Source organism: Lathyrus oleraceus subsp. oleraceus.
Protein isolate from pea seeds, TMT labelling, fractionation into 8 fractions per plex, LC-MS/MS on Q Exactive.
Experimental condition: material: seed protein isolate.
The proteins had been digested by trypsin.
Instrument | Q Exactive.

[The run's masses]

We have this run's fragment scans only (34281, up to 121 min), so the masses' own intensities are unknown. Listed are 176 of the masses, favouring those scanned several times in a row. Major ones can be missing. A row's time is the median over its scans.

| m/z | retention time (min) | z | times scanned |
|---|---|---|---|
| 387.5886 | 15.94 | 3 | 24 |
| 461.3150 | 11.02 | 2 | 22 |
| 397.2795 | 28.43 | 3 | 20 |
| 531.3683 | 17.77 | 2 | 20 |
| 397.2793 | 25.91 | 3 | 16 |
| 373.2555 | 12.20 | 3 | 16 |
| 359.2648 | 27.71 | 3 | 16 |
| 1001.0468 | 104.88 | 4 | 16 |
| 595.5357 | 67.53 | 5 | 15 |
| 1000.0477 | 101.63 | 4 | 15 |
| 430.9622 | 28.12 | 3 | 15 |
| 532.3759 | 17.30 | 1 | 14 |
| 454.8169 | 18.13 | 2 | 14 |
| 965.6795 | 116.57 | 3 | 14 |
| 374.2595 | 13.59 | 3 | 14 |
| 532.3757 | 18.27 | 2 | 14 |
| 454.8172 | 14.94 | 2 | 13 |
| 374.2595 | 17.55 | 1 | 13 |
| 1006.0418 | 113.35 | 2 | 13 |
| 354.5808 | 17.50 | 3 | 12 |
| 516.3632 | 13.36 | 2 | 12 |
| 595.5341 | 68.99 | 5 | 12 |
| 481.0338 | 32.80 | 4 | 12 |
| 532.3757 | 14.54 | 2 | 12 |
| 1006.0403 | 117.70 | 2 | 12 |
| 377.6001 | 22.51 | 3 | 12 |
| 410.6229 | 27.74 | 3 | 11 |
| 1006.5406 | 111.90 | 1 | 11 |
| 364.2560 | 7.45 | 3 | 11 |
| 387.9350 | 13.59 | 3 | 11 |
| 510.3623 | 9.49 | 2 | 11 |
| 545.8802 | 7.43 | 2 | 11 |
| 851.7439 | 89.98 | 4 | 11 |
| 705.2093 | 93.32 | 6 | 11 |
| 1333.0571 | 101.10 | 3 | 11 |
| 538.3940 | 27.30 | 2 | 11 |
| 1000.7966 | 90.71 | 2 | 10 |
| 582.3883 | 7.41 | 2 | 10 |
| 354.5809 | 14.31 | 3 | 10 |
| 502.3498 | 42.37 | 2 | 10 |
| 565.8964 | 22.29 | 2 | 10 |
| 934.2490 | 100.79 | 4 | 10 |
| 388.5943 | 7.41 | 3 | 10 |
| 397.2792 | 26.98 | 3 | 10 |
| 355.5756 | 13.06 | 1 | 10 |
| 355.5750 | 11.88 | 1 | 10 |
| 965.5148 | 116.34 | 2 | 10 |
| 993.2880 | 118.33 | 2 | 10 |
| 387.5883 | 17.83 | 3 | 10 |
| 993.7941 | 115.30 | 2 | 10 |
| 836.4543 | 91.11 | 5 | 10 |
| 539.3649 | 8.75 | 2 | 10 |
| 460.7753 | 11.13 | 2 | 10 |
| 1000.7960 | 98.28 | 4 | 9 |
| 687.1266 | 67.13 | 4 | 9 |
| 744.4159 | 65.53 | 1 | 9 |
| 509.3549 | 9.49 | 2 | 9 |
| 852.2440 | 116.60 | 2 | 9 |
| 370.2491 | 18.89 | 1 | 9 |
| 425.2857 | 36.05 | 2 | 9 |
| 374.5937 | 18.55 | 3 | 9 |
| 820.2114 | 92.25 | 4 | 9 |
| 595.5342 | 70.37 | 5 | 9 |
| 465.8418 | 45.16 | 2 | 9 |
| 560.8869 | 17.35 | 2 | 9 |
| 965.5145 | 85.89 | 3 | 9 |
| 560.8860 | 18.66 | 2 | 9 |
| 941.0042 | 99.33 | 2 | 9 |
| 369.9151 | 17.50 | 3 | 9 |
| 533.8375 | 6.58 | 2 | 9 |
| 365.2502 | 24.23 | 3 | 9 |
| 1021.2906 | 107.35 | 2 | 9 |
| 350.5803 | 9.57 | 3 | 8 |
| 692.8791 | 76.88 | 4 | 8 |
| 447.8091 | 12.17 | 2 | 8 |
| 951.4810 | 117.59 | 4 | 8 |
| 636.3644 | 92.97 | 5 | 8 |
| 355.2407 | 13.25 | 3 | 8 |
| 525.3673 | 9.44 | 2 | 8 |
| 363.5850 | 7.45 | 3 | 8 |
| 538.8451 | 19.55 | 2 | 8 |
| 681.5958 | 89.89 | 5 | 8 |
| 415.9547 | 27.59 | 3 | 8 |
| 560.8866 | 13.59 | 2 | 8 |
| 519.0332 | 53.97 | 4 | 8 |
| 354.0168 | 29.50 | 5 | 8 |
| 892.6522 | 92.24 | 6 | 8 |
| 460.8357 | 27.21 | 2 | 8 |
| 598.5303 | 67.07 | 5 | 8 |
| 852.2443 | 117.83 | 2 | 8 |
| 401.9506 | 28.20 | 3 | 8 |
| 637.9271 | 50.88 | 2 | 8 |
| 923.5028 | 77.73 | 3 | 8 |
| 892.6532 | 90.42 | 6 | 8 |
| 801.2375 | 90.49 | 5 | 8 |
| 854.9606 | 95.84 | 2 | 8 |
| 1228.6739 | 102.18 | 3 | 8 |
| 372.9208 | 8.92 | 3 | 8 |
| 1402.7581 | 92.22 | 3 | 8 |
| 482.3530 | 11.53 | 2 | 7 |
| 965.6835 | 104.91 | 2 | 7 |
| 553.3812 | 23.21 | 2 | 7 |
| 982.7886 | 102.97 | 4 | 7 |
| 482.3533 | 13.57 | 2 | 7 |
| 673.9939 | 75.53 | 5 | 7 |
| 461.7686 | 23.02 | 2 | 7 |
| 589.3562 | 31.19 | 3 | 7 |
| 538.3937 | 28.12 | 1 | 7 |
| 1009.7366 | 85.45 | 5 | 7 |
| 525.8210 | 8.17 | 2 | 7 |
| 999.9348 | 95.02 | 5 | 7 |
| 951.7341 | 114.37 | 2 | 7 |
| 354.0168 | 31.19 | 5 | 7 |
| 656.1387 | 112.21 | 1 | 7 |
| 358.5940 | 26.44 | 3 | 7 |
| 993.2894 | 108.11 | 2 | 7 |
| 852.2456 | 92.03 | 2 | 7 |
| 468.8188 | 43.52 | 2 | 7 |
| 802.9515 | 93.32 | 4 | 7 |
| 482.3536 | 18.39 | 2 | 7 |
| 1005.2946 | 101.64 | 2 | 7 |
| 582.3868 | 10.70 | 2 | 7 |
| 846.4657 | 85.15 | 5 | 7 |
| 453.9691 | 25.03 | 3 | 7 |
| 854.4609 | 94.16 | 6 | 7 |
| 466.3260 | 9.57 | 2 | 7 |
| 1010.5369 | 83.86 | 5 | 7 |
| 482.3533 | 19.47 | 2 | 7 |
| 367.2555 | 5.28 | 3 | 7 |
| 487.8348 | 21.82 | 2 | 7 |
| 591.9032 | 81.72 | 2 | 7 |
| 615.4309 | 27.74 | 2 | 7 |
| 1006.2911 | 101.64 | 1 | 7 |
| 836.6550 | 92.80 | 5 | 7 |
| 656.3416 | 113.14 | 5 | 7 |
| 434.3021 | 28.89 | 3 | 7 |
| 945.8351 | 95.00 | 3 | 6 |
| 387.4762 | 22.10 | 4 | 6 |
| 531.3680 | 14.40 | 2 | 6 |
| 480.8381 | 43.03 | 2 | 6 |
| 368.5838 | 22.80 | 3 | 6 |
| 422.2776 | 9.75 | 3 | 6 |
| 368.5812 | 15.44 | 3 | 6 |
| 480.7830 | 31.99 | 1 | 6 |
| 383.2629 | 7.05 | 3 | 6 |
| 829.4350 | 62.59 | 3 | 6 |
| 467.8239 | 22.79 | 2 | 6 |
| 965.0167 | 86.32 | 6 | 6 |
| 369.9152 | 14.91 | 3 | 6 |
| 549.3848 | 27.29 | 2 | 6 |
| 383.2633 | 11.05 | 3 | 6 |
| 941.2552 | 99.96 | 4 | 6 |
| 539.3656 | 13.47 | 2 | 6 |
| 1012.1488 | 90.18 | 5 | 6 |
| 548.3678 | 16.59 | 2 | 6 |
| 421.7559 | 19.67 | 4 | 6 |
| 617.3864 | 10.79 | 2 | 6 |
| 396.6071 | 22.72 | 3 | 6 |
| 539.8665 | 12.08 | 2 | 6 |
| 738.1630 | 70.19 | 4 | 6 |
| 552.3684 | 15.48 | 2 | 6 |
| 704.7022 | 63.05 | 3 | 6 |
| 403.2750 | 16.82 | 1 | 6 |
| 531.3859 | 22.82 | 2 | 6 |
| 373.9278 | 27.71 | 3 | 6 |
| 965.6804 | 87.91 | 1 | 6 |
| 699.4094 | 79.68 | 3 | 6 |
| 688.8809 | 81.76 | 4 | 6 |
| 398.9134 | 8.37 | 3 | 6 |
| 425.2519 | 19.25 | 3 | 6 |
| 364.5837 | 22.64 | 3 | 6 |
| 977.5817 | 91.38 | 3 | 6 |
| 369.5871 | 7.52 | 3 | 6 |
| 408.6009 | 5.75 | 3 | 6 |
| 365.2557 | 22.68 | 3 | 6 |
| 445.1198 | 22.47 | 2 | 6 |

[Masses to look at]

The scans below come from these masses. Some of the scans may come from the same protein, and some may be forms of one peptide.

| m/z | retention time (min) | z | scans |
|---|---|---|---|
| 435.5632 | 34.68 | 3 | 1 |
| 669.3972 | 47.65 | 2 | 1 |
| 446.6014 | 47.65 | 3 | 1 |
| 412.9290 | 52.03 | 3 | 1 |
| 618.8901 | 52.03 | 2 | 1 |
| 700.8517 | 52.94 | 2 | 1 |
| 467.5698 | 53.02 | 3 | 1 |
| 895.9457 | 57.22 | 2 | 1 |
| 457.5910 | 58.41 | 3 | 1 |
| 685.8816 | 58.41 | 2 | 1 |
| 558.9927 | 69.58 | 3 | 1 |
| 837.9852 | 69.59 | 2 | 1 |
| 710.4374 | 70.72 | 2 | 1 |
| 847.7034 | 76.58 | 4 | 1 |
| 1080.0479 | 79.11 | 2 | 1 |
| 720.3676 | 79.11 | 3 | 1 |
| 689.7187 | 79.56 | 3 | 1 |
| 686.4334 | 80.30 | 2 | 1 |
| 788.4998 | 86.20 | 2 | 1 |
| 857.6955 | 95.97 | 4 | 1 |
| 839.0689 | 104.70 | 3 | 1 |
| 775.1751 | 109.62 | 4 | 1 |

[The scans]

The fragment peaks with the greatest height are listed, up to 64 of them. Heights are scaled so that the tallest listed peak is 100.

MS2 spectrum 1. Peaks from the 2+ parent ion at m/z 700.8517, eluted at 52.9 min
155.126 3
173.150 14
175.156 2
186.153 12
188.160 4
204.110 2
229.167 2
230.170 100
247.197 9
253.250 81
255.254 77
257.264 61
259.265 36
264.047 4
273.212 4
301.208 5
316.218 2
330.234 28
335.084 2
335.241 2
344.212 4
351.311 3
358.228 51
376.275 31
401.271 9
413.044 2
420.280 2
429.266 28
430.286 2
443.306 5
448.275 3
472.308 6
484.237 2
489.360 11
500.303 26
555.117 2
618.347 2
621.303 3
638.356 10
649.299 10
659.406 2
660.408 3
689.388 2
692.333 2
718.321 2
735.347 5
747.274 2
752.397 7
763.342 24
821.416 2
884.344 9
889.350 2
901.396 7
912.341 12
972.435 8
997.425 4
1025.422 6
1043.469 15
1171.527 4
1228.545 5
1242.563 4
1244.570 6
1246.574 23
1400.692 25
Candidates:
* [+229.1629]-QAAC[+45.9877]NC[+45.9877]LK[+229.1629], 90%
From: Non-specific lipid-transfer protein 1 (A0A161AT60)
Fragment matches: 376.275 y1 | 489.360 y2 | 638.356 y3 | 752.397 y4 | 901.396 y5 | 972.435 y6 | 1043.469 y7 | 358.228 b1 | 429.266 b2 | 500.303 b3 | 649.299 b4 | 763.342 b5 | 912.341 b6 | 1025.422 b7 | 330.234 a1 | 401.271 a2 | 472.308 a3 | 621.303 a4 | 735.347 a5 | 884.344 a6 | 997.425 a7 | 692.333 prec-NH3^2 | 1400.692 prec | 335.084 internal-AC[+45.9877]N | 413.044 internal-C[+45.9877]NC[+45.9877] | 230.170 tag ion

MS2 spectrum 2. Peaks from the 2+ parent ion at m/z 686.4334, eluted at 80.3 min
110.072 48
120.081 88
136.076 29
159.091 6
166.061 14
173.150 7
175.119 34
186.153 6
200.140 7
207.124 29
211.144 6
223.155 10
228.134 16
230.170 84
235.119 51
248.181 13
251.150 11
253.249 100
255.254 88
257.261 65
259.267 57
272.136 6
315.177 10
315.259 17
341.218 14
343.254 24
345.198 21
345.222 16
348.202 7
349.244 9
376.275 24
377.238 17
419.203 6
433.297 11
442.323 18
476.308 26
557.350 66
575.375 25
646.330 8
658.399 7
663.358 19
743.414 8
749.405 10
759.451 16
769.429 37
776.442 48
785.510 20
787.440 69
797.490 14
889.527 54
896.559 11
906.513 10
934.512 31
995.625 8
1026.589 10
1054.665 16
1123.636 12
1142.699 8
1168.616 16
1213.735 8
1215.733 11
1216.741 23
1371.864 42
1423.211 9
Candidates:
* [TMT6plex]-FVVPLIEGLR, 99%
From: C2 domain-containing protein (KIW84_046505, A0A9D4XM08)
Fragment matches: 175.119 y1 | 345.222 y3 | 797.490 y7 | 896.559 y8 | 995.625 y9 | 377.238 b1 | 476.308 b2 | 575.375 b3 | 785.510 b5 | 349.244 a1 | 1371.864 prec | 120.081 Imm-F | 230.170 tag ion
Looks chimeric with: [TMT6plex]-IVDETFPHLLNIFNR/3 at m/z 686.39, with 442.323 b2 | 557.350 b3 | 663.358 y5 | 776.442 y6 | 787.440 b5 | 889.527 y7 | 934.512 b6 | 1026.589 y8 | 1123.636 y9 | 1168.616 b8

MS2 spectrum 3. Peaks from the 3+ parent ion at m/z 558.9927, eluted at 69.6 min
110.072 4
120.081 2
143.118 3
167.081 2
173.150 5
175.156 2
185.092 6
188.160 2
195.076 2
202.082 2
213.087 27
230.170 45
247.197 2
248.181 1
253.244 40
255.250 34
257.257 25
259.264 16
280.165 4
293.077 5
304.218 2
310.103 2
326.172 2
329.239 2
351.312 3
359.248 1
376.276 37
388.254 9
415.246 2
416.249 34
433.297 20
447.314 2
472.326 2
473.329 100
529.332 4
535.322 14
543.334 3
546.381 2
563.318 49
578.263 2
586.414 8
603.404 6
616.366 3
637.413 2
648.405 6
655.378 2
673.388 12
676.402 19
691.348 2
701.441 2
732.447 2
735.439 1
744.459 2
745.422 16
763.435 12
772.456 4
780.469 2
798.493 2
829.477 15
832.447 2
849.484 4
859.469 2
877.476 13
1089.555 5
Candidates:
* [TMT6plex]-WFISNPDLPK[TMT6plex], 99%
From: 12-oxophytodienoate reductase 11 (PsOPR4, Q76FR8)
Fragment matches: 376.276 y1 | 473.329 y2 | 586.414 y3 | 701.441 y4 | 798.493 y5 | 416.249 b1 | 563.318 b2 | 676.402 b3 | 763.435 b4 | 877.476 b5 | 1089.555 b7 | 359.248 y1-NH3 | 745.422 b4-H2O | 859.469 b5-H2O | 388.254 a1 | 535.322 a2 | 648.405 a3 | 735.439 a4 | 849.484 a5 | 185.092 internal-PD-CO | 202.082 internal-SN | 213.087 internal-PD | 326.172 internal-PDL | 120.081 Imm-F | 230.170 tag ion

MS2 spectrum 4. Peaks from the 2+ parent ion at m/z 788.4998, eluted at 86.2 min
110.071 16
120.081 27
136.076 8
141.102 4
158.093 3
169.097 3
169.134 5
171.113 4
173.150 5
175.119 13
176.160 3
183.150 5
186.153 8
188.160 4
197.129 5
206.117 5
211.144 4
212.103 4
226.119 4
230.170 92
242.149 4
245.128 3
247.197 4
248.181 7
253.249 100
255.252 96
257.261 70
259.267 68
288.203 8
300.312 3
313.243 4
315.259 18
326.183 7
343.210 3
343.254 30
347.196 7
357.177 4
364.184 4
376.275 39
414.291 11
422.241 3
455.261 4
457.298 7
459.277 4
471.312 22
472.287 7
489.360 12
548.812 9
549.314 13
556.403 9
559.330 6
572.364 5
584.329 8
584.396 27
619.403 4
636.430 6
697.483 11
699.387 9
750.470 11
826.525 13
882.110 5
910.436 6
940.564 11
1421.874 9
Candidates:
* [TMT6plex]-LAGLLENFIK[TMT6plex], 99%
From: Eukaryotic translation initiation factor 5A-1 (KIW84_033208, A0A9D4XVC3)
Fragment matches: 376.275 y1 | 489.360 y2 | 636.430 y3 | 750.470 y4 | 343.254 b1 | 414.291 b2 | 471.312 b3 | 584.396 b4 | 697.483 b5 | 826.525 b6 | 940.564 b7 | 619.403 y3-NH3 | 315.259 a1 | 556.403 a4 | 242.149 internal-AGL | 357.177 internal-LEN | 120.081 Imm-F | 230.170 tag ion

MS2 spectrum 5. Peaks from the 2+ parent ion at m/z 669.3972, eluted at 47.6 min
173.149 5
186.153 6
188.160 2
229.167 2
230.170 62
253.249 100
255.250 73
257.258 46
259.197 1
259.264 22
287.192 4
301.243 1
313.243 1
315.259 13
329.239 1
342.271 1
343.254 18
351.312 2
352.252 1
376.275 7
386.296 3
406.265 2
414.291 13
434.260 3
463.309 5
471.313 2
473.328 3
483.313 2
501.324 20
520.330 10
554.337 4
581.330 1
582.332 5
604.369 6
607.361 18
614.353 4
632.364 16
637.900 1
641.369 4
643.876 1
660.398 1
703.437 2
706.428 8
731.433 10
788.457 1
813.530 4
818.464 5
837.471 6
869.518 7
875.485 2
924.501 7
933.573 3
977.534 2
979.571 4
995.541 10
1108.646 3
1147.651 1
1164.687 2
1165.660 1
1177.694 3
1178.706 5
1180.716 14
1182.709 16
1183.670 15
Candidates:
* [TMT6plex]-LASMVSGSK[TMT6plex], 99%
From: Spermatogenesis-associated protein 20-like TRX domain-containing protein (KIW84_031038, A0A9D4XUR5)
Fragment matches: 376.275 y1 | 463.309 y2 | 520.330 y3 | 607.361 y4 | 706.428 y5 | 837.471 y6 | 924.501 y7 | 995.541 y8 | 343.254 b1 | 414.291 b2 | 501.324 b3 | 632.364 b4 | 731.433 b5 | 818.464 b6 | 875.485 b7 | 977.534 y8-H2O | 483.313 b3-H2O | 614.353 b4-H2O | 315.259 a1 | 386.296 a2 | 473.328 a3 | 604.369 a4 | 703.437 a5 | 660.398 prec-H2O^2 | 230.170 tag ion

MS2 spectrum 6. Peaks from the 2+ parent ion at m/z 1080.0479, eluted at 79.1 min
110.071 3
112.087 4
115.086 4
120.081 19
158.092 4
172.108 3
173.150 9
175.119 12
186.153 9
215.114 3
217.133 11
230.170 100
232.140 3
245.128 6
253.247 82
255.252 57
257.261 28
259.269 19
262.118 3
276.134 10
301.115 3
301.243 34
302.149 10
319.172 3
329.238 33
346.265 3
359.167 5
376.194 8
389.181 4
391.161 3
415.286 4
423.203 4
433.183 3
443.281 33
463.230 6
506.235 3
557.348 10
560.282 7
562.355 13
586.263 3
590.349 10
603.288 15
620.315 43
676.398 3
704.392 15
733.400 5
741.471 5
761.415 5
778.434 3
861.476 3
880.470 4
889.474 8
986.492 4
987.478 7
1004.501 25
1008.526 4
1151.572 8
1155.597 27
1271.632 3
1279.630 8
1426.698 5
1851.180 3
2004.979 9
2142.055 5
Candidates:
* [TMT6plex]-VNFNGQDFQFIPFGSGR, 99%
From: Cytochrome P450 71A1 (KIW84_053466, A0A9D4WSV0)
Fragment matches: 175.119 y1 | 232.140 y2 | 319.172 y3 | 376.194 y4 | 620.315 y6 | 733.400 y7 | 880.470 y8 | 1008.526 y9 | 1155.597 y10 | 329.238 b1 | 443.281 b2 | 590.349 b3 | 704.392 b4 | 761.415 b5 | 889.474 b6 | 1004.501 b7 | 1151.572 b8 | 1279.630 b9 | 1426.698 b10 | 158.092 y1-NH3 | 215.114 y2-NH3 | 302.149 y3-NH3 | 359.167 y4-NH3 | 506.235 y5-NH3 | 603.288 y6-NH3 | 986.492 b7-H2O | 987.478 b7-NH3 | 301.243 a1 | 415.286 a2 | 562.355 a3 | 676.398 a4 | 861.476 a6 | 217.133 internal-PF-CO | 245.128 internal-PF | 262.118 internal-NF | 276.134 internal-FQ | 301.115 internal-GQD | 389.181 internal-PFGS | 391.161 internal-QDF | 423.203 internal-FQF | 433.183 internal-NFNG | 112.087 Imm-R-NH3 | 120.081 Imm-F | 230.170 tag ion

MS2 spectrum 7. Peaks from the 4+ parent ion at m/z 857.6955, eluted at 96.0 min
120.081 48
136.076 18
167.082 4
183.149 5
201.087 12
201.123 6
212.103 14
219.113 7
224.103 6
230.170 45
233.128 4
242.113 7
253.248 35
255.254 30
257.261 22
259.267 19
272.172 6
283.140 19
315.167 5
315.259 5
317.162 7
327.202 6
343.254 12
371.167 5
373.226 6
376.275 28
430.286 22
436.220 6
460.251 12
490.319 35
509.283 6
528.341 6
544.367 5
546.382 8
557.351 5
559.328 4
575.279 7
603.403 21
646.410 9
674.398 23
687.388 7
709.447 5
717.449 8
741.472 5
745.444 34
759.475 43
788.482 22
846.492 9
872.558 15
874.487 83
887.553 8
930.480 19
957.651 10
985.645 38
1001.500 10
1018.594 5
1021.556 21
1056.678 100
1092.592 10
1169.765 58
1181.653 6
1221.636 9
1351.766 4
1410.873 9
Candidates:
* [TMT6plex]-LSPFAEFAESGDSNPNALGLYMVNALNK[TMT6plex], 99%
From: a variant or close relative of 12-oxophytodienoate reductase 11 (PsOPR4, Q76FR8)
Fragment matches: 376.275 y1 | 490.319 y2 | 603.403 y3 | 788.482 y5 | 887.553 y6 | 1018.594 y7 | 1181.653 y8 | 1351.766 y10 | 343.254 b1 | 430.286 b2 | 745.444 b5 | 874.487 b6 | 1021.556 b7 | 1092.592 b8 | 1221.636 b9 | 315.259 a1 | 717.449 a5 | 846.492 a6 | 283.140 internal-PNA | 120.081 Imm-F | 136.076 Imm-Y | 230.170 tag ion

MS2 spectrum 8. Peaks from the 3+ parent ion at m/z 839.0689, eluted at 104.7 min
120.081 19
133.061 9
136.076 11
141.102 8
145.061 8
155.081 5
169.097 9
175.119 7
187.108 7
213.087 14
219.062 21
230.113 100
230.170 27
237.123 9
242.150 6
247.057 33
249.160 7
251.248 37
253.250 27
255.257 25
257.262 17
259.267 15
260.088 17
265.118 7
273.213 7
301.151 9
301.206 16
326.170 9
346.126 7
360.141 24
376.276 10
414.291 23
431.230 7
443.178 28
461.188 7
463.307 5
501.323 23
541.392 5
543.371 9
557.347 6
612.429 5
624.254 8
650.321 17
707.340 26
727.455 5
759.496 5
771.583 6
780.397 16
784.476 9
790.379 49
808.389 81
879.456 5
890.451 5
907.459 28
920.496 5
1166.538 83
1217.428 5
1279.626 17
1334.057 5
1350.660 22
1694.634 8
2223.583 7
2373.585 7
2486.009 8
Candidates:
* [+229.1629]-ALSC[+45.9877]GTVSADLAPC[+45.9877]VTYLQAPN, 90%
From: a variant or close relative of Non-specific lipid-transfer protein 1 (A0A161AT60)
Fragment matches: 133.061 y1 | 230.113 y2 | 301.151 y3 | 301.206 b1 | 414.291 b2 | 501.323 b3 | 650.321 b4 | 707.340 b5 | 808.389 b6 | 907.459 b7 | 213.087 y2-NH3 | 790.379 b6-H2O | 273.213 a1 | 780.397 a6 | 346.126 internal-PC[+45.9877]V | 136.076 Imm-Y | 230.170 tag ion

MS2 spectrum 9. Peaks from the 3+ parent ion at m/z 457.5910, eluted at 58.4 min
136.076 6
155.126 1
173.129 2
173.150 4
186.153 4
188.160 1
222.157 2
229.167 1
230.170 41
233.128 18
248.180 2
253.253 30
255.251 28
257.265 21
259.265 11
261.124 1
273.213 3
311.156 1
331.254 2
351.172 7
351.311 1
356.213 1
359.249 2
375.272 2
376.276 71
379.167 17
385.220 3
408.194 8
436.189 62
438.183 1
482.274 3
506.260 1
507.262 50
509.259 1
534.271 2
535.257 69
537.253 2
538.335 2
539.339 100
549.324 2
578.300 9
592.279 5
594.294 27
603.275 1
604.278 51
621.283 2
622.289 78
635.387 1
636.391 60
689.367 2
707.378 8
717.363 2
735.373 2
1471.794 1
Candidates:
* [+229.1629]-C[+45.9877]GVSIPYK[+229.1629], 90%
From: Non-specific lipid-transfer protein 1 (A0A161AT60)
Fragment matches: 376.276 y1 | 539.339 y2 | 636.391 y3 | 379.167 b1 | 436.189 b2 | 535.257 b3 | 622.289 b4 | 735.373 b5 | 359.249 y1-NH3 | 604.278 b4-H2O | 717.363 b5-H2O | 351.172 a1 | 408.194 a2 | 507.262 a3 | 594.294 a4 | 707.378 a5 | 233.128 internal-PY-CO | 261.124 internal-PY | 136.076 Imm-Y | 230.170 tag ion

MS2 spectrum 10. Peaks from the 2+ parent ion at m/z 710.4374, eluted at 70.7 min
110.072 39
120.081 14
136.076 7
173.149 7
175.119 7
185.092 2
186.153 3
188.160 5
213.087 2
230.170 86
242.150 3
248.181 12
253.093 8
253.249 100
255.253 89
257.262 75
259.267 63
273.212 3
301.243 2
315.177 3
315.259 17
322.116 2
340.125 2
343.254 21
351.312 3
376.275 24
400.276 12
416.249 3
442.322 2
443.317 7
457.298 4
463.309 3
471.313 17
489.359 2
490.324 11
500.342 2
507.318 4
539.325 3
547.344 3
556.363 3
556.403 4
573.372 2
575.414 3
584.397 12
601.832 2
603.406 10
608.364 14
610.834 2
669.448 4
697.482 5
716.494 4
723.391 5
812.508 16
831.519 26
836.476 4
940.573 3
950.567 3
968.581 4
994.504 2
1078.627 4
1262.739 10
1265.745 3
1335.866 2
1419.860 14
Candidates:
* [TMT6plex]-LGALLDTMK[TMT6plex], 99%
From: ACT domain-containing protein ACR (KIW84_066208, A0A9D4WHK6)
Fragment matches: 376.275 y1 | 507.318 y2 | 608.364 y3 | 723.391 y4 | 836.476 y5 | 343.254 b1 | 400.276 b2 | 471.313 b3 | 584.397 b4 | 697.482 b5 | 812.508 b6 | 315.259 a1 | 443.317 a3 | 556.403 a4 | 1419.860 prec | 230.170 tag ion

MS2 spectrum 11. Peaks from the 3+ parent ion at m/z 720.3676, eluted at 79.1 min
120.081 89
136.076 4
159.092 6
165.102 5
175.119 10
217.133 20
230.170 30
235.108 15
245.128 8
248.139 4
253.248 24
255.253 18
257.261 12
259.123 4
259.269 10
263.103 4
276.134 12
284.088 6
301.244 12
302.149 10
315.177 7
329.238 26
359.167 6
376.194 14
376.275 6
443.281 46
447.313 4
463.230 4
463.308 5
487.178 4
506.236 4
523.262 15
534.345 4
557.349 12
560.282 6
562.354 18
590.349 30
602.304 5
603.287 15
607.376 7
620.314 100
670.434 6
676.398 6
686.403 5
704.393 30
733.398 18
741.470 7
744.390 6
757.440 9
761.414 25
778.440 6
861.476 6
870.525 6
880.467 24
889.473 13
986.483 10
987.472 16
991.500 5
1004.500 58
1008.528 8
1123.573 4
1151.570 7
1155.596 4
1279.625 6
Same neutral mass as scan 6, in a different charge state and at about the same time. Shared peaks include that scan's b9, y1, y4, y6, y7, y8, y9 and y10.
Candidates:
* [TMT6plex]-VNFNGQDFQFIPFGSGR, 99%
From: Cytochrome P450 71A1 (KIW84_053466, A0A9D4WSV0)
Fragment matches: 175.119 y1 | 376.194 y4 | 523.262 y5 | 620.314 y6 | 733.398 y7 | 880.467 y8 | 1008.528 y9 | 1155.596 y10 | 329.238 b1 | 443.281 b2 | 590.349 b3 | 704.393 b4 | 761.414 b5 | 889.473 b6 | 1004.500 b7 | 1151.570 b8 | 1279.625 b9 | 302.149 y3-NH3 | 359.167 y4-NH3 | 506.236 y5-NH3 | 602.304 y6-H2O | 603.287 y6-NH3 | 991.500 y9-NH3 | 744.390 b5-NH3 | 986.483 b7-H2O | 987.472 b7-NH3 | 301.244 a1 | 562.354 a3 | 676.398 a4 | 861.476 a6 | 1123.573 a8 | 217.133 internal-PF-CO | 235.108 internal-DF-CO | 245.128 internal-PF | 248.139 internal-FQ-CO | 263.103 internal-DF | 276.134 internal-FQ | 120.081 Imm-F | 230.170 tag ion

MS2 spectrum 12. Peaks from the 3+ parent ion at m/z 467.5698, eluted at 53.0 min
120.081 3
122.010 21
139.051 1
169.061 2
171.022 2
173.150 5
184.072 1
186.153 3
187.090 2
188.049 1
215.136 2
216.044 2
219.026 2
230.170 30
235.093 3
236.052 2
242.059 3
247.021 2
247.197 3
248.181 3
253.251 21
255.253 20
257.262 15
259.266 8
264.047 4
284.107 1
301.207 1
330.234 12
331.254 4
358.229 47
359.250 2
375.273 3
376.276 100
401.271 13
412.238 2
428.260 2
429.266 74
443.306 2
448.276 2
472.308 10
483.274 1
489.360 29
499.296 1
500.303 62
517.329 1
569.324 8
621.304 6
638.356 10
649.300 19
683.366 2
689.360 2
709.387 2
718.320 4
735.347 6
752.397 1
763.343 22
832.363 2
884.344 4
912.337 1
Same neutral mass as scan 1, in a different charge state and at about the same time. The peaks in common include that scan's b3, b4, b5, b6, y1, y2, y3 and y4.
Candidates:
* [+229.1629]-QAAC[+45.9877]NC[+45.9877]LK[+229.1629], 90%
From: Non-specific lipid-transfer protein 1 (A0A161AT60)
Fragment matches: 376.276 y1 | 489.360 y2 | 638.356 y3 | 752.397 y4 | 358.229 b1 | 429.266 b2 | 500.303 b3 | 649.300 b4 | 763.343 b5 | 912.337 b6 | 359.250 y1-NH3 | 412.238 b2-NH3 | 483.274 b3-NH3 | 330.234 a1 | 401.271 a2 | 472.308 a3 | 621.304 a4 | 735.347 a5 | 884.344 a6 | 236.052 internal-C[+45.9877]N-CO | 264.047 internal-C[+45.9877]N | 230.170 tag ion

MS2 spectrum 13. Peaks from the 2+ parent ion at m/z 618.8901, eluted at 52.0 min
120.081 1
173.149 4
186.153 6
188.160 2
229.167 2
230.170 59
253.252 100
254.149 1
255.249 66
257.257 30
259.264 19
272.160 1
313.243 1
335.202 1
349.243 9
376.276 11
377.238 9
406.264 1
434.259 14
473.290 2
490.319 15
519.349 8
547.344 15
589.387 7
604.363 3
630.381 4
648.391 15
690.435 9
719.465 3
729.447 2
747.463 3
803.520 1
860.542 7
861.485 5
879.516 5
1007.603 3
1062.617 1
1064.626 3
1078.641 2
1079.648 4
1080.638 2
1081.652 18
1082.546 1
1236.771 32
Candidates:
* [TMT6plex]-FGLTVNK[TMT6plex], 99%
From: Cytochrome P450 71A1 (KIW84_053466, A0A9D4WSV0)
Fragment matches: 376.276 y1 | 490.319 y2 | 589.387 y3 | 690.435 y4 | 803.520 y5 | 860.542 y6 | 377.238 b1 | 434.259 b2 | 547.344 b3 | 648.391 b4 | 747.463 b5 | 473.290 y2-NH3 | 630.381 b4-H2O | 729.447 b5-H2O | 349.243 a1 | 406.264 a2 | 519.349 a3 | 719.465 a5 | 1236.771 prec | 254.149 internal-GLT-H2O | 272.160 internal-GLT | 120.081 Imm-F | 230.170 tag ion

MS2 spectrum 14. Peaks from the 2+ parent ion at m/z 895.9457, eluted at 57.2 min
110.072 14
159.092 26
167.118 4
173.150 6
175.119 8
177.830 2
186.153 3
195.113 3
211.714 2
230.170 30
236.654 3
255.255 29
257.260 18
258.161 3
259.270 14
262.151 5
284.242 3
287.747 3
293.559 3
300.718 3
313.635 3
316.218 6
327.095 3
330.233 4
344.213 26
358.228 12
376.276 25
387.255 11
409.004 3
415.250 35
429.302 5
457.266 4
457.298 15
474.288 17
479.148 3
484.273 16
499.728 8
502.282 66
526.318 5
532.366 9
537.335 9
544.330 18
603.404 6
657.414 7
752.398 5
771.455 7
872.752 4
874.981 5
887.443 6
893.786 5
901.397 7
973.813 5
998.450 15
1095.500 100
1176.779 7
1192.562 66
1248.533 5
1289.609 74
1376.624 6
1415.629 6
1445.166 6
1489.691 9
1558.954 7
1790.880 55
Candidates:
* [+229.1629]-NASPPPPC[+45.9877]C[+45.9877]AGVK[+229.1629], 90%
From: Non-specific lipid-transfer protein 1 (A0A161AT60)
Fragment matches: 376.276 y1 | 532.366 y3 | 603.404 y4 | 752.398 y5 | 901.397 y6 | 998.450 y7 | 499.728 y7^2 | 1095.500 y8 | 1192.562 y9 | 1289.609 y10 | 344.213 b1 | 415.250 b2 | 502.282 b3 | 484.273 b3-H2O | 316.218 a1 | 387.255 a2 | 474.288 a3 | 1790.880 prec | 167.118 internal-PP-CO | 195.113 internal-PP | 230.170 tag ion

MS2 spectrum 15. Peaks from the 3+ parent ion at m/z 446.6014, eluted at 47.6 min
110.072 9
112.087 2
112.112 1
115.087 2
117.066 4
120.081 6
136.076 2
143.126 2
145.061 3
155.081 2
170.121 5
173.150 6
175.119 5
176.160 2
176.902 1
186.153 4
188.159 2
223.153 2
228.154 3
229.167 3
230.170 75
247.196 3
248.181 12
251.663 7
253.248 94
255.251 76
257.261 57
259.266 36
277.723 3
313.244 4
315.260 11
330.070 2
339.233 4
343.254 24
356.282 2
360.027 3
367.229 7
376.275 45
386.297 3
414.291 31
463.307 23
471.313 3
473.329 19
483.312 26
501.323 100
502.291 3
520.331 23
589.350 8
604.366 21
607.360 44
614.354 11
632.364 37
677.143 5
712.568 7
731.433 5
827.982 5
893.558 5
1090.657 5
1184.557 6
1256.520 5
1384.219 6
Same neutral mass as scan 5, at another charge and at about the same time. Shared peaks include scan 5's b2, b3, b4, b5, y1, y2, y3 and y4.
Candidates:
* [TMT6plex]-LASMVSGSK[TMT6plex], 99%
From: Spermatogenesis-associated protein 20-like TRX domain-containing protein (KIW84_031038, A0A9D4XUR5)
Fragment matches: 376.275 y1 | 463.307 y2 | 520.331 y3 | 607.360 y4 | 343.254 b1 | 414.291 b2 | 501.323 b3 | 632.364 b4 | 731.433 b5 | 223.153 y2-H2O^2 | 251.663 y3-H2O^2 | 589.350 y4-H2O | 483.312 b3-H2O | 614.354 b4-H2O | 315.260 a1 | 386.297 a2 | 473.329 a3 | 604.366 a4 | 117.066 internal-SG-CO | 145.061 internal-SG | 230.170 tag ion

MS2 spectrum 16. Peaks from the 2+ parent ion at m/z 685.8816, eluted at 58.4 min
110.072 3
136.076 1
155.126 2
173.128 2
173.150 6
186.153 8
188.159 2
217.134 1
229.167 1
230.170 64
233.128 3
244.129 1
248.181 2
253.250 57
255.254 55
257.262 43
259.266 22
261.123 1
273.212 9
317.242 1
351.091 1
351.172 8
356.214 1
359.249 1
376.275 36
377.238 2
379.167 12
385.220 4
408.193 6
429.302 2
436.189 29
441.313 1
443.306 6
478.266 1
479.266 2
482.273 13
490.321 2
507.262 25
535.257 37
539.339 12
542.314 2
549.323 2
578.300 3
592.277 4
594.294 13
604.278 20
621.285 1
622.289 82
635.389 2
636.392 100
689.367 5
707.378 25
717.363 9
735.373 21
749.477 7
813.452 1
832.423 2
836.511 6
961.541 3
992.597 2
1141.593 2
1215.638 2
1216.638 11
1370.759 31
The same neutral mass as scan 9, at another charge and at about the same time. Recurring here: that scan's b1, b2, b3, b4, b5, y1, y2 and y3.
Candidates:
* [+229.1629]-C[+45.9877]GVSIPYK[+229.1629], 90%
From: Non-specific lipid-transfer protein 1 (A0A161AT60)
Fragment matches: 376.275 y1 | 539.339 y2 | 636.392 y3 | 749.477 y4 | 836.511 y5 | 992.597 y7 | 379.167 b1 | 436.189 b2 | 535.257 b3 | 622.289 b4 | 735.373 b5 | 832.423 b6 | 359.249 y1-NH3 | 604.278 b4-H2O | 717.363 b5-H2O | 351.172 a1 | 408.193 a2 | 507.262 a3 | 594.294 a4 | 707.378 a5 | 1370.759 prec | 233.128 internal-PY-CO | 244.129 internal-GVS | 261.123 internal-PY | 136.076 Imm-Y | 230.170 tag ion

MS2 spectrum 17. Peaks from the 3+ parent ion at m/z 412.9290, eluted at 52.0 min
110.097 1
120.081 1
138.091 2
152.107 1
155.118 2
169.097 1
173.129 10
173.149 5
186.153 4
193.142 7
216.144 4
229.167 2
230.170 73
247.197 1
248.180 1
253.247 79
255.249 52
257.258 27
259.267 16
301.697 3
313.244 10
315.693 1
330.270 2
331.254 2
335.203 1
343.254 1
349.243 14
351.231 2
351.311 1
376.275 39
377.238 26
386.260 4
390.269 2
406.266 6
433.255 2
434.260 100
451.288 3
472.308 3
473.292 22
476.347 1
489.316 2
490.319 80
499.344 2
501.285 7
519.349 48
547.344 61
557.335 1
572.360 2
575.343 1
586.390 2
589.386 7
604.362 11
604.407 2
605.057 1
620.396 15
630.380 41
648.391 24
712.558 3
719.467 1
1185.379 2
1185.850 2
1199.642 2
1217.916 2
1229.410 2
Same neutral mass as scan 13, at another charge and at about the same time. Shared peaks include that scan's b1, b2, b3, b4, y1, y2 and y3.
Candidates:
* [TMT6plex]-FGLTVNK[TMT6plex], 98%
From: Cytochrome P450 71A1 (KIW84_053466, A0A9D4WSV0)
Fragment matches: 376.275 y1 | 490.319 y2 | 589.386 y3 | 377.238 b1 | 434.260 b2 | 547.344 b3 | 648.391 b4 | 472.308 y2-H2O | 473.292 y2-NH3 | 572.360 y3-NH3 | 630.380 b4-H2O | 349.243 a1 | 406.266 a2 | 519.349 a3 | 620.396 a4 | 120.081 Imm-F | 230.170 tag ion

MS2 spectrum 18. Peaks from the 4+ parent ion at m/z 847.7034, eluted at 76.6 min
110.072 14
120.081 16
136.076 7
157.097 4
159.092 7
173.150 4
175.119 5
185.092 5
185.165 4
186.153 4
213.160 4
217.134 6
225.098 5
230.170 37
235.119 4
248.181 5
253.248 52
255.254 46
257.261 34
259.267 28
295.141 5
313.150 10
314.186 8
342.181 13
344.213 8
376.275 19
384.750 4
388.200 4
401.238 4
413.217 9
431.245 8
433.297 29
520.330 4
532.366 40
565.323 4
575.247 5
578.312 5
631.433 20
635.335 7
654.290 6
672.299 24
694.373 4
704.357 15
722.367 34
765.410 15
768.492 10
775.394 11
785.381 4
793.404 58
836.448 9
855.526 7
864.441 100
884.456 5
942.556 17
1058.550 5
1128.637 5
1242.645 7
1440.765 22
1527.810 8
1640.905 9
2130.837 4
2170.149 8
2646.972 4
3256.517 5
Candidates:
* [TMT6plex]-NSFGSAAPPFAGSDLVLSPSQWSSHVVGK[TMT6plex], 99%
From: Protein arginine N-methyltransferase (KIW84_050936, A0A9D4WIR2)
Fragment matches: 376.275 y1 | 433.297 y2 | 532.366 y3 | 631.433 y4 | 768.492 y5 | 384.750 y5^2 | 855.526 y6 | 942.556 y7 | 1128.637 y8 | 1527.810 y12 | 1640.905 y13 | 344.213 b1 | 431.245 b2 | 578.312 b3 | 635.335 b4 | 722.367 b5 | 793.404 b6 | 864.441 b7 | 1058.550 b9 | 704.357 b5-H2O | 775.394 b6-H2O | 694.373 a5 | 765.410 a6 | 836.448 a7 | 157.097 internal-VG | 185.092 internal-SP | 185.165 internal-LV-CO | 213.160 internal-LV | 225.098 internal-SH | 295.141 internal-PSQ-H2O | 313.150 internal-PSQ | 342.181 internal-PPF | 413.217 internal-APPF | 575.247 internal-PFAGSD | 110.072 Imm-H | 120.081 Imm-F | 159.092 Imm-W | 230.170 tag ion

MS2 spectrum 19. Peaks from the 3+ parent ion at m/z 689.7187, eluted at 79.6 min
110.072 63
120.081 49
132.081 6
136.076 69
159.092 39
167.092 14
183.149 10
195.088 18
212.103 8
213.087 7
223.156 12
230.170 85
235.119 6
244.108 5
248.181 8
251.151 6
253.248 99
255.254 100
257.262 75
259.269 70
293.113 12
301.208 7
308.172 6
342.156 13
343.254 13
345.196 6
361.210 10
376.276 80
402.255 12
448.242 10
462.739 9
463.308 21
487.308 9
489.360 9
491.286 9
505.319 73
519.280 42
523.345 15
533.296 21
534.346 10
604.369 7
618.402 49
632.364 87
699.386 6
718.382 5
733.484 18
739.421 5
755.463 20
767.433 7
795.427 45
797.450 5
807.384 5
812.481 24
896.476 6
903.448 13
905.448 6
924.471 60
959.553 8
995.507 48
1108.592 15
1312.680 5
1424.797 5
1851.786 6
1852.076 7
Candidates:
* [TMT6plex]-MSALYEALFGHIEK[TMT6plex], 99%
From: Eukaryotic translation initiation factor 5A-1 (KIW84_033208, A0A9D4XVC3)
Fragment matches: 376.276 y1 | 505.319 y2 | 618.402 y3 | 755.463 y4 | 812.481 y5 | 959.553 y6 | 361.210 b1 | 448.242 b2 | 519.280 b3 | 632.364 b4 | 795.427 b5 | 924.471 b6 | 995.507 b7 | 1108.592 b8 | 1312.680 b10 | 487.308 y2-H2O | 491.286 a3 | 604.369 a4 | 767.433 a5 | 896.476 a6 | 167.092 internal-GH-CO | 195.088 internal-GH | 223.156 internal-HI-CO | 251.151 internal-HI | 293.113 internal-YE | 308.172 internal-GHI | 342.156 internal-FGH | 110.072 Imm-H | 120.081 Imm-F | 136.076 Imm-Y | 230.170 tag ion

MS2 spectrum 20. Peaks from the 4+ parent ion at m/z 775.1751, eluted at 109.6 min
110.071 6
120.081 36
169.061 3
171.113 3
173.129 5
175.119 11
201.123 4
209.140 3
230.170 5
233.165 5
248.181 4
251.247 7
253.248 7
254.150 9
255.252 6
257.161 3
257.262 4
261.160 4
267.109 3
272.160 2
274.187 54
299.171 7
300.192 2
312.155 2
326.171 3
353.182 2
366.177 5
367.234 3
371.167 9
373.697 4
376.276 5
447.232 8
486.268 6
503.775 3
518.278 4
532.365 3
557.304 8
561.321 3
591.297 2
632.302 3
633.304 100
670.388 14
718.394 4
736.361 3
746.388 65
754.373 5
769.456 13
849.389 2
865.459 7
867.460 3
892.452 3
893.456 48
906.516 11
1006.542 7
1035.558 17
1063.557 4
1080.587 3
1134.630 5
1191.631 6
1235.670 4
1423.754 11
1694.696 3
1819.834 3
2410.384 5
Candidates:
* [TMT6plex]-SSNDIFLGQLASLVSTTVEHVIAPDVR, 99%
From: DUF7906 domain-containing protein (KIW84_040843, A0A9D5AQQ6)
Fragment matches: 175.119 y1 | 274.187 y2 | 486.268 y4 | 557.304 y5 | 670.388 y6 | 769.456 y7 | 906.516 y8 | 1035.558 y9 | 1134.630 y10 | 1235.670 y11 | 1423.754 y13 | 518.278 b3 | 633.304 b4 | 746.388 b5 | 893.456 b6 | 1006.542 b7 | 1063.557 b8 | 1191.631 b9 | 257.161 y2-NH3 | 718.394 a5 | 865.459 a6 | 171.113 internal-LG | 173.129 internal-SL-CO | 201.123 internal-SL | 233.165 internal-IF-CO | 254.150 internal-LAS-H2O | 261.160 internal-IF | 267.109 internal-EH | 272.160 internal-LAS | 299.171 internal-LGQ | 300.192 internal-SLV | 312.155 internal-PDV | 366.177 internal-VEH | 110.071 Imm-H | 120.081 Imm-F | 230.170 tag ion

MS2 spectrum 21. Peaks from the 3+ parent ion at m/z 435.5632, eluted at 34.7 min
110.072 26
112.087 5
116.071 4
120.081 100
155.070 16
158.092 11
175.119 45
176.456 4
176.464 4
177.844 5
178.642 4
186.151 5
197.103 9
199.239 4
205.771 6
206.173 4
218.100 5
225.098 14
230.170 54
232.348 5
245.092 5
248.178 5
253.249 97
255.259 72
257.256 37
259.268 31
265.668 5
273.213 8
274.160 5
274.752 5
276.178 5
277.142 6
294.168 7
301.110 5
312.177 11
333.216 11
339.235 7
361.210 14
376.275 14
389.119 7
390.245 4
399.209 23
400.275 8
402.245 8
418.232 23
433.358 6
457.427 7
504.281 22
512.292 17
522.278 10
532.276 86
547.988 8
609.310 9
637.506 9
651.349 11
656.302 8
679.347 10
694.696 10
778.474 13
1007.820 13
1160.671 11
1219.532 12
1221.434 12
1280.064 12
Candidates:
* [TMT6plex]-MGNFNLSHR, 99%
From: a variant or close relative of 12-oxophytodienoate reductase 11 (PsOPR4, Q76FR8)
Fragment matches: 175.119 y1 | 312.177 y2 | 399.209 y3 | 512.292 y4 | 361.210 b1 | 418.232 b2 | 532.276 b3 | 679.347 b4 | 158.092 y1-NH3 | 294.168 y2-H2O | 609.310 y5-NH3 | 333.216 a1 | 504.281 a3 | 651.349 a4 | 110.072 Imm-H | 112.087 Imm-R-NH3 | 120.081 Imm-F | 230.170 tag ion

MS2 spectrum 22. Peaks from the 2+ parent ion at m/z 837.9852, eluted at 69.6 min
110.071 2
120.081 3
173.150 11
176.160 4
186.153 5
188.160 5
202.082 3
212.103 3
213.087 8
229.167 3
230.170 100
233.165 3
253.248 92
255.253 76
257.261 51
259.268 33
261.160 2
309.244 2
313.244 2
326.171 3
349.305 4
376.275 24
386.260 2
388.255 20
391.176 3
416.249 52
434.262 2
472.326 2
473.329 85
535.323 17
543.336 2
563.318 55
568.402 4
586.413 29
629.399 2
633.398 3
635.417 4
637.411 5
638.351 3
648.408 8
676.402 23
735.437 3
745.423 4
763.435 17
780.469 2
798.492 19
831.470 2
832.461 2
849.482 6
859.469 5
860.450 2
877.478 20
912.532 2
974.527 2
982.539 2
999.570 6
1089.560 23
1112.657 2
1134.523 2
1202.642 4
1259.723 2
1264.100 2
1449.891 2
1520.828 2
Same neutral mass as scan 3, in a different charge state and at about the same time. The peaks in common include scan 3's b3, b4, b5, b7, y1, y2, y3 and y5.
Candidates:
* [TMT6plex]-WFISNPDLPK[TMT6plex], 99%
From: 12-oxophytodienoate reductase 11 (PsOPR4, Q76FR8)
Fragment matches: 376.275 y1 | 473.329 y2 | 586.413 y3 | 798.492 y5 | 912.532 y6 | 999.570 y7 | 1112.657 y8 | 1259.723 y9 | 416.249 b1 | 563.318 b2 | 676.402 b3 | 763.435 b4 | 877.478 b5 | 974.527 b6 | 1089.560 b7 | 1202.642 b8 | 568.402 y3-H2O | 982.539 y7-NH3 | 745.423 b4-H2O | 859.469 b5-H2O | 860.450 b5-NH3 | 388.255 a1 | 535.323 a2 | 648.408 a3 | 735.437 a4 | 849.482 a5 | 202.082 internal-SN | 212.103 internal-NP | 213.087 internal-PD | 233.165 internal-FI-CO | 261.160 internal-FI | 326.171 internal-PDL | 120.081 Imm-F | 230.170 tag ion

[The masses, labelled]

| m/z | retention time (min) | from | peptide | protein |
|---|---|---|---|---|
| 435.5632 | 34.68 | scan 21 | [TMT6plex]-MGNFNLSHR | a variant or close relative of PsOPR4 |
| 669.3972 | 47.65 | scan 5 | [TMT6plex]-LASMVSGSK[TMT6plex] | Spermatogenesis-associated protein 20-like TRX domain-containing protein (A0A9D4XUR5) |
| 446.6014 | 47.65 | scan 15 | [TMT6plex]-LASMVSGSK[TMT6plex] | Spermatogenesis-associated protein 20-like TRX domain-containing protein (A0A9D4XUR5) |
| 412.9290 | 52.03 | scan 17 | [TMT6plex]-FGLTVNK[TMT6plex] | Cytochrome P450 71A1 (A0A9D4WSV0) |
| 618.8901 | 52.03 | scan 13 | [TMT6plex]-FGLTVNK[TMT6plex] | Cytochrome P450 71A1 (A0A9D4WSV0) |
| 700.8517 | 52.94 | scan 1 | [+229.1629]-QAAC[+45.9877]NC[+45.9877]LK[+229.1629] | Non-specific lipid-transfer protein 1 (A0A161AT60) |
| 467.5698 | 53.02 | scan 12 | [+229.1629]-QAAC[+45.9877]NC[+45.9877]LK[+229.1629] | Non-specific lipid-transfer protein 1 (A0A161AT60) |
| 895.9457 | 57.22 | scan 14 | [+229.1629]-NASPPPPC[+45.9877]C[+45.9877]AGVK[+229.1629] | Non-specific lipid-transfer protein 1 (A0A161AT60) |
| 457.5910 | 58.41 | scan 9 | [+229.1629]-C[+45.9877]GVSIPYK[+229.1629] | Non-specific lipid-transfer protein 1 (A0A161AT60) |
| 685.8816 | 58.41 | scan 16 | [+229.1629]-C[+45.9877]GVSIPYK[+229.1629] | Non-specific lipid-transfer protein 1 (A0A161AT60) |
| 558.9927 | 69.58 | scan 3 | [TMT6plex]-WFISNPDLPK[TMT6plex] | PsOPR4 |
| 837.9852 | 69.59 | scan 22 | [TMT6plex]-WFISNPDLPK[TMT6plex] | PsOPR4 |
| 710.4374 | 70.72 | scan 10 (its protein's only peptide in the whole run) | [TMT6plex]-LGALLDTMK[TMT6plex] | ACT domain-containing protein ACR (A0A9D4WHK6) (rests on one peptide) |
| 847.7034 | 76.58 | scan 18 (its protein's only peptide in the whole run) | [TMT6plex]-NSFGSAAPPFAGSDLVLSPSQWSSHVVGK[TMT6plex] | Protein arginine N-methyltransferase (A0A9D4WIR2) (rests on one peptide) |
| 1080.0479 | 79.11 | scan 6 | [TMT6plex]-VNFNGQDFQFIPFGSGR | Cytochrome P450 71A1 (A0A9D4WSV0) |
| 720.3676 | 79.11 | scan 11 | [TMT6plex]-VNFNGQDFQFIPFGSGR | Cytochrome P450 71A1 (A0A9D4WSV0) |
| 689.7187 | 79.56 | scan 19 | [TMT6plex]-MSALYEALFGHIEK[TMT6plex] | Eukaryotic translation initiation factor 5A-1 (A0A9D4XVC3) |
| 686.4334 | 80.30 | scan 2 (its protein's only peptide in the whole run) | [TMT6plex]-FVVPLIEGLR | C2 domain-containing protein (A0A9D4XM08) (rests on one peptide) |
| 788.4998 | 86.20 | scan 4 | [TMT6plex]-LAGLLENFIK[TMT6plex] | Eukaryotic translation initiation factor 5A-1 (A0A9D4XVC3) |
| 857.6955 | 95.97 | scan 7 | [TMT6plex]-LSPFAEFAESGDSNPNALGLYMVNALNK[TMT6plex] | a variant or close relative of PsOPR4 |
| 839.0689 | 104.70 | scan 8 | [+229.1629]-ALSC[+45.9877]GTVSADLAPC[+45.9877]VTYLQAPN | a variant or close relative of Non-specific lipid-transfer protein 1 (A0A161AT60) |
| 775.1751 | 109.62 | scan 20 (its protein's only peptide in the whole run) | [TMT6plex]-SSNDIFLGQLASLVSTTVEHVIAPDVR | DUF7906 domain-containing protein (A0A9D5AQQ6) (rests on one peptide) |

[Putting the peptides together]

- Scans 1, 8, 9, 12, 14 and 16: 4 peptides of Non-specific lipid-transfer protein 1 (A0A161AT60) or of its close relatives.
- Scans 3, 7, 21 and 22: 3 peptides of 12-oxophytodienoate reductase 11 (PsOPR4, Q76FR8) or of its close relatives.
- Scans 4 and 19: 2 peptides of Eukaryotic translation initiation factor 5A-1 (KIW84_033208, A0A9D4XVC3). These scans cover residues 87-96 and 321-334 of its 438 residues.
- Scans 6, 11, 13 and 17: 2 peptides of Cytochrome P450 71A1 (KIW84_053466, A0A9D4WSV0). These scans cover residues 359-375 and 420-426 of its 442 residues.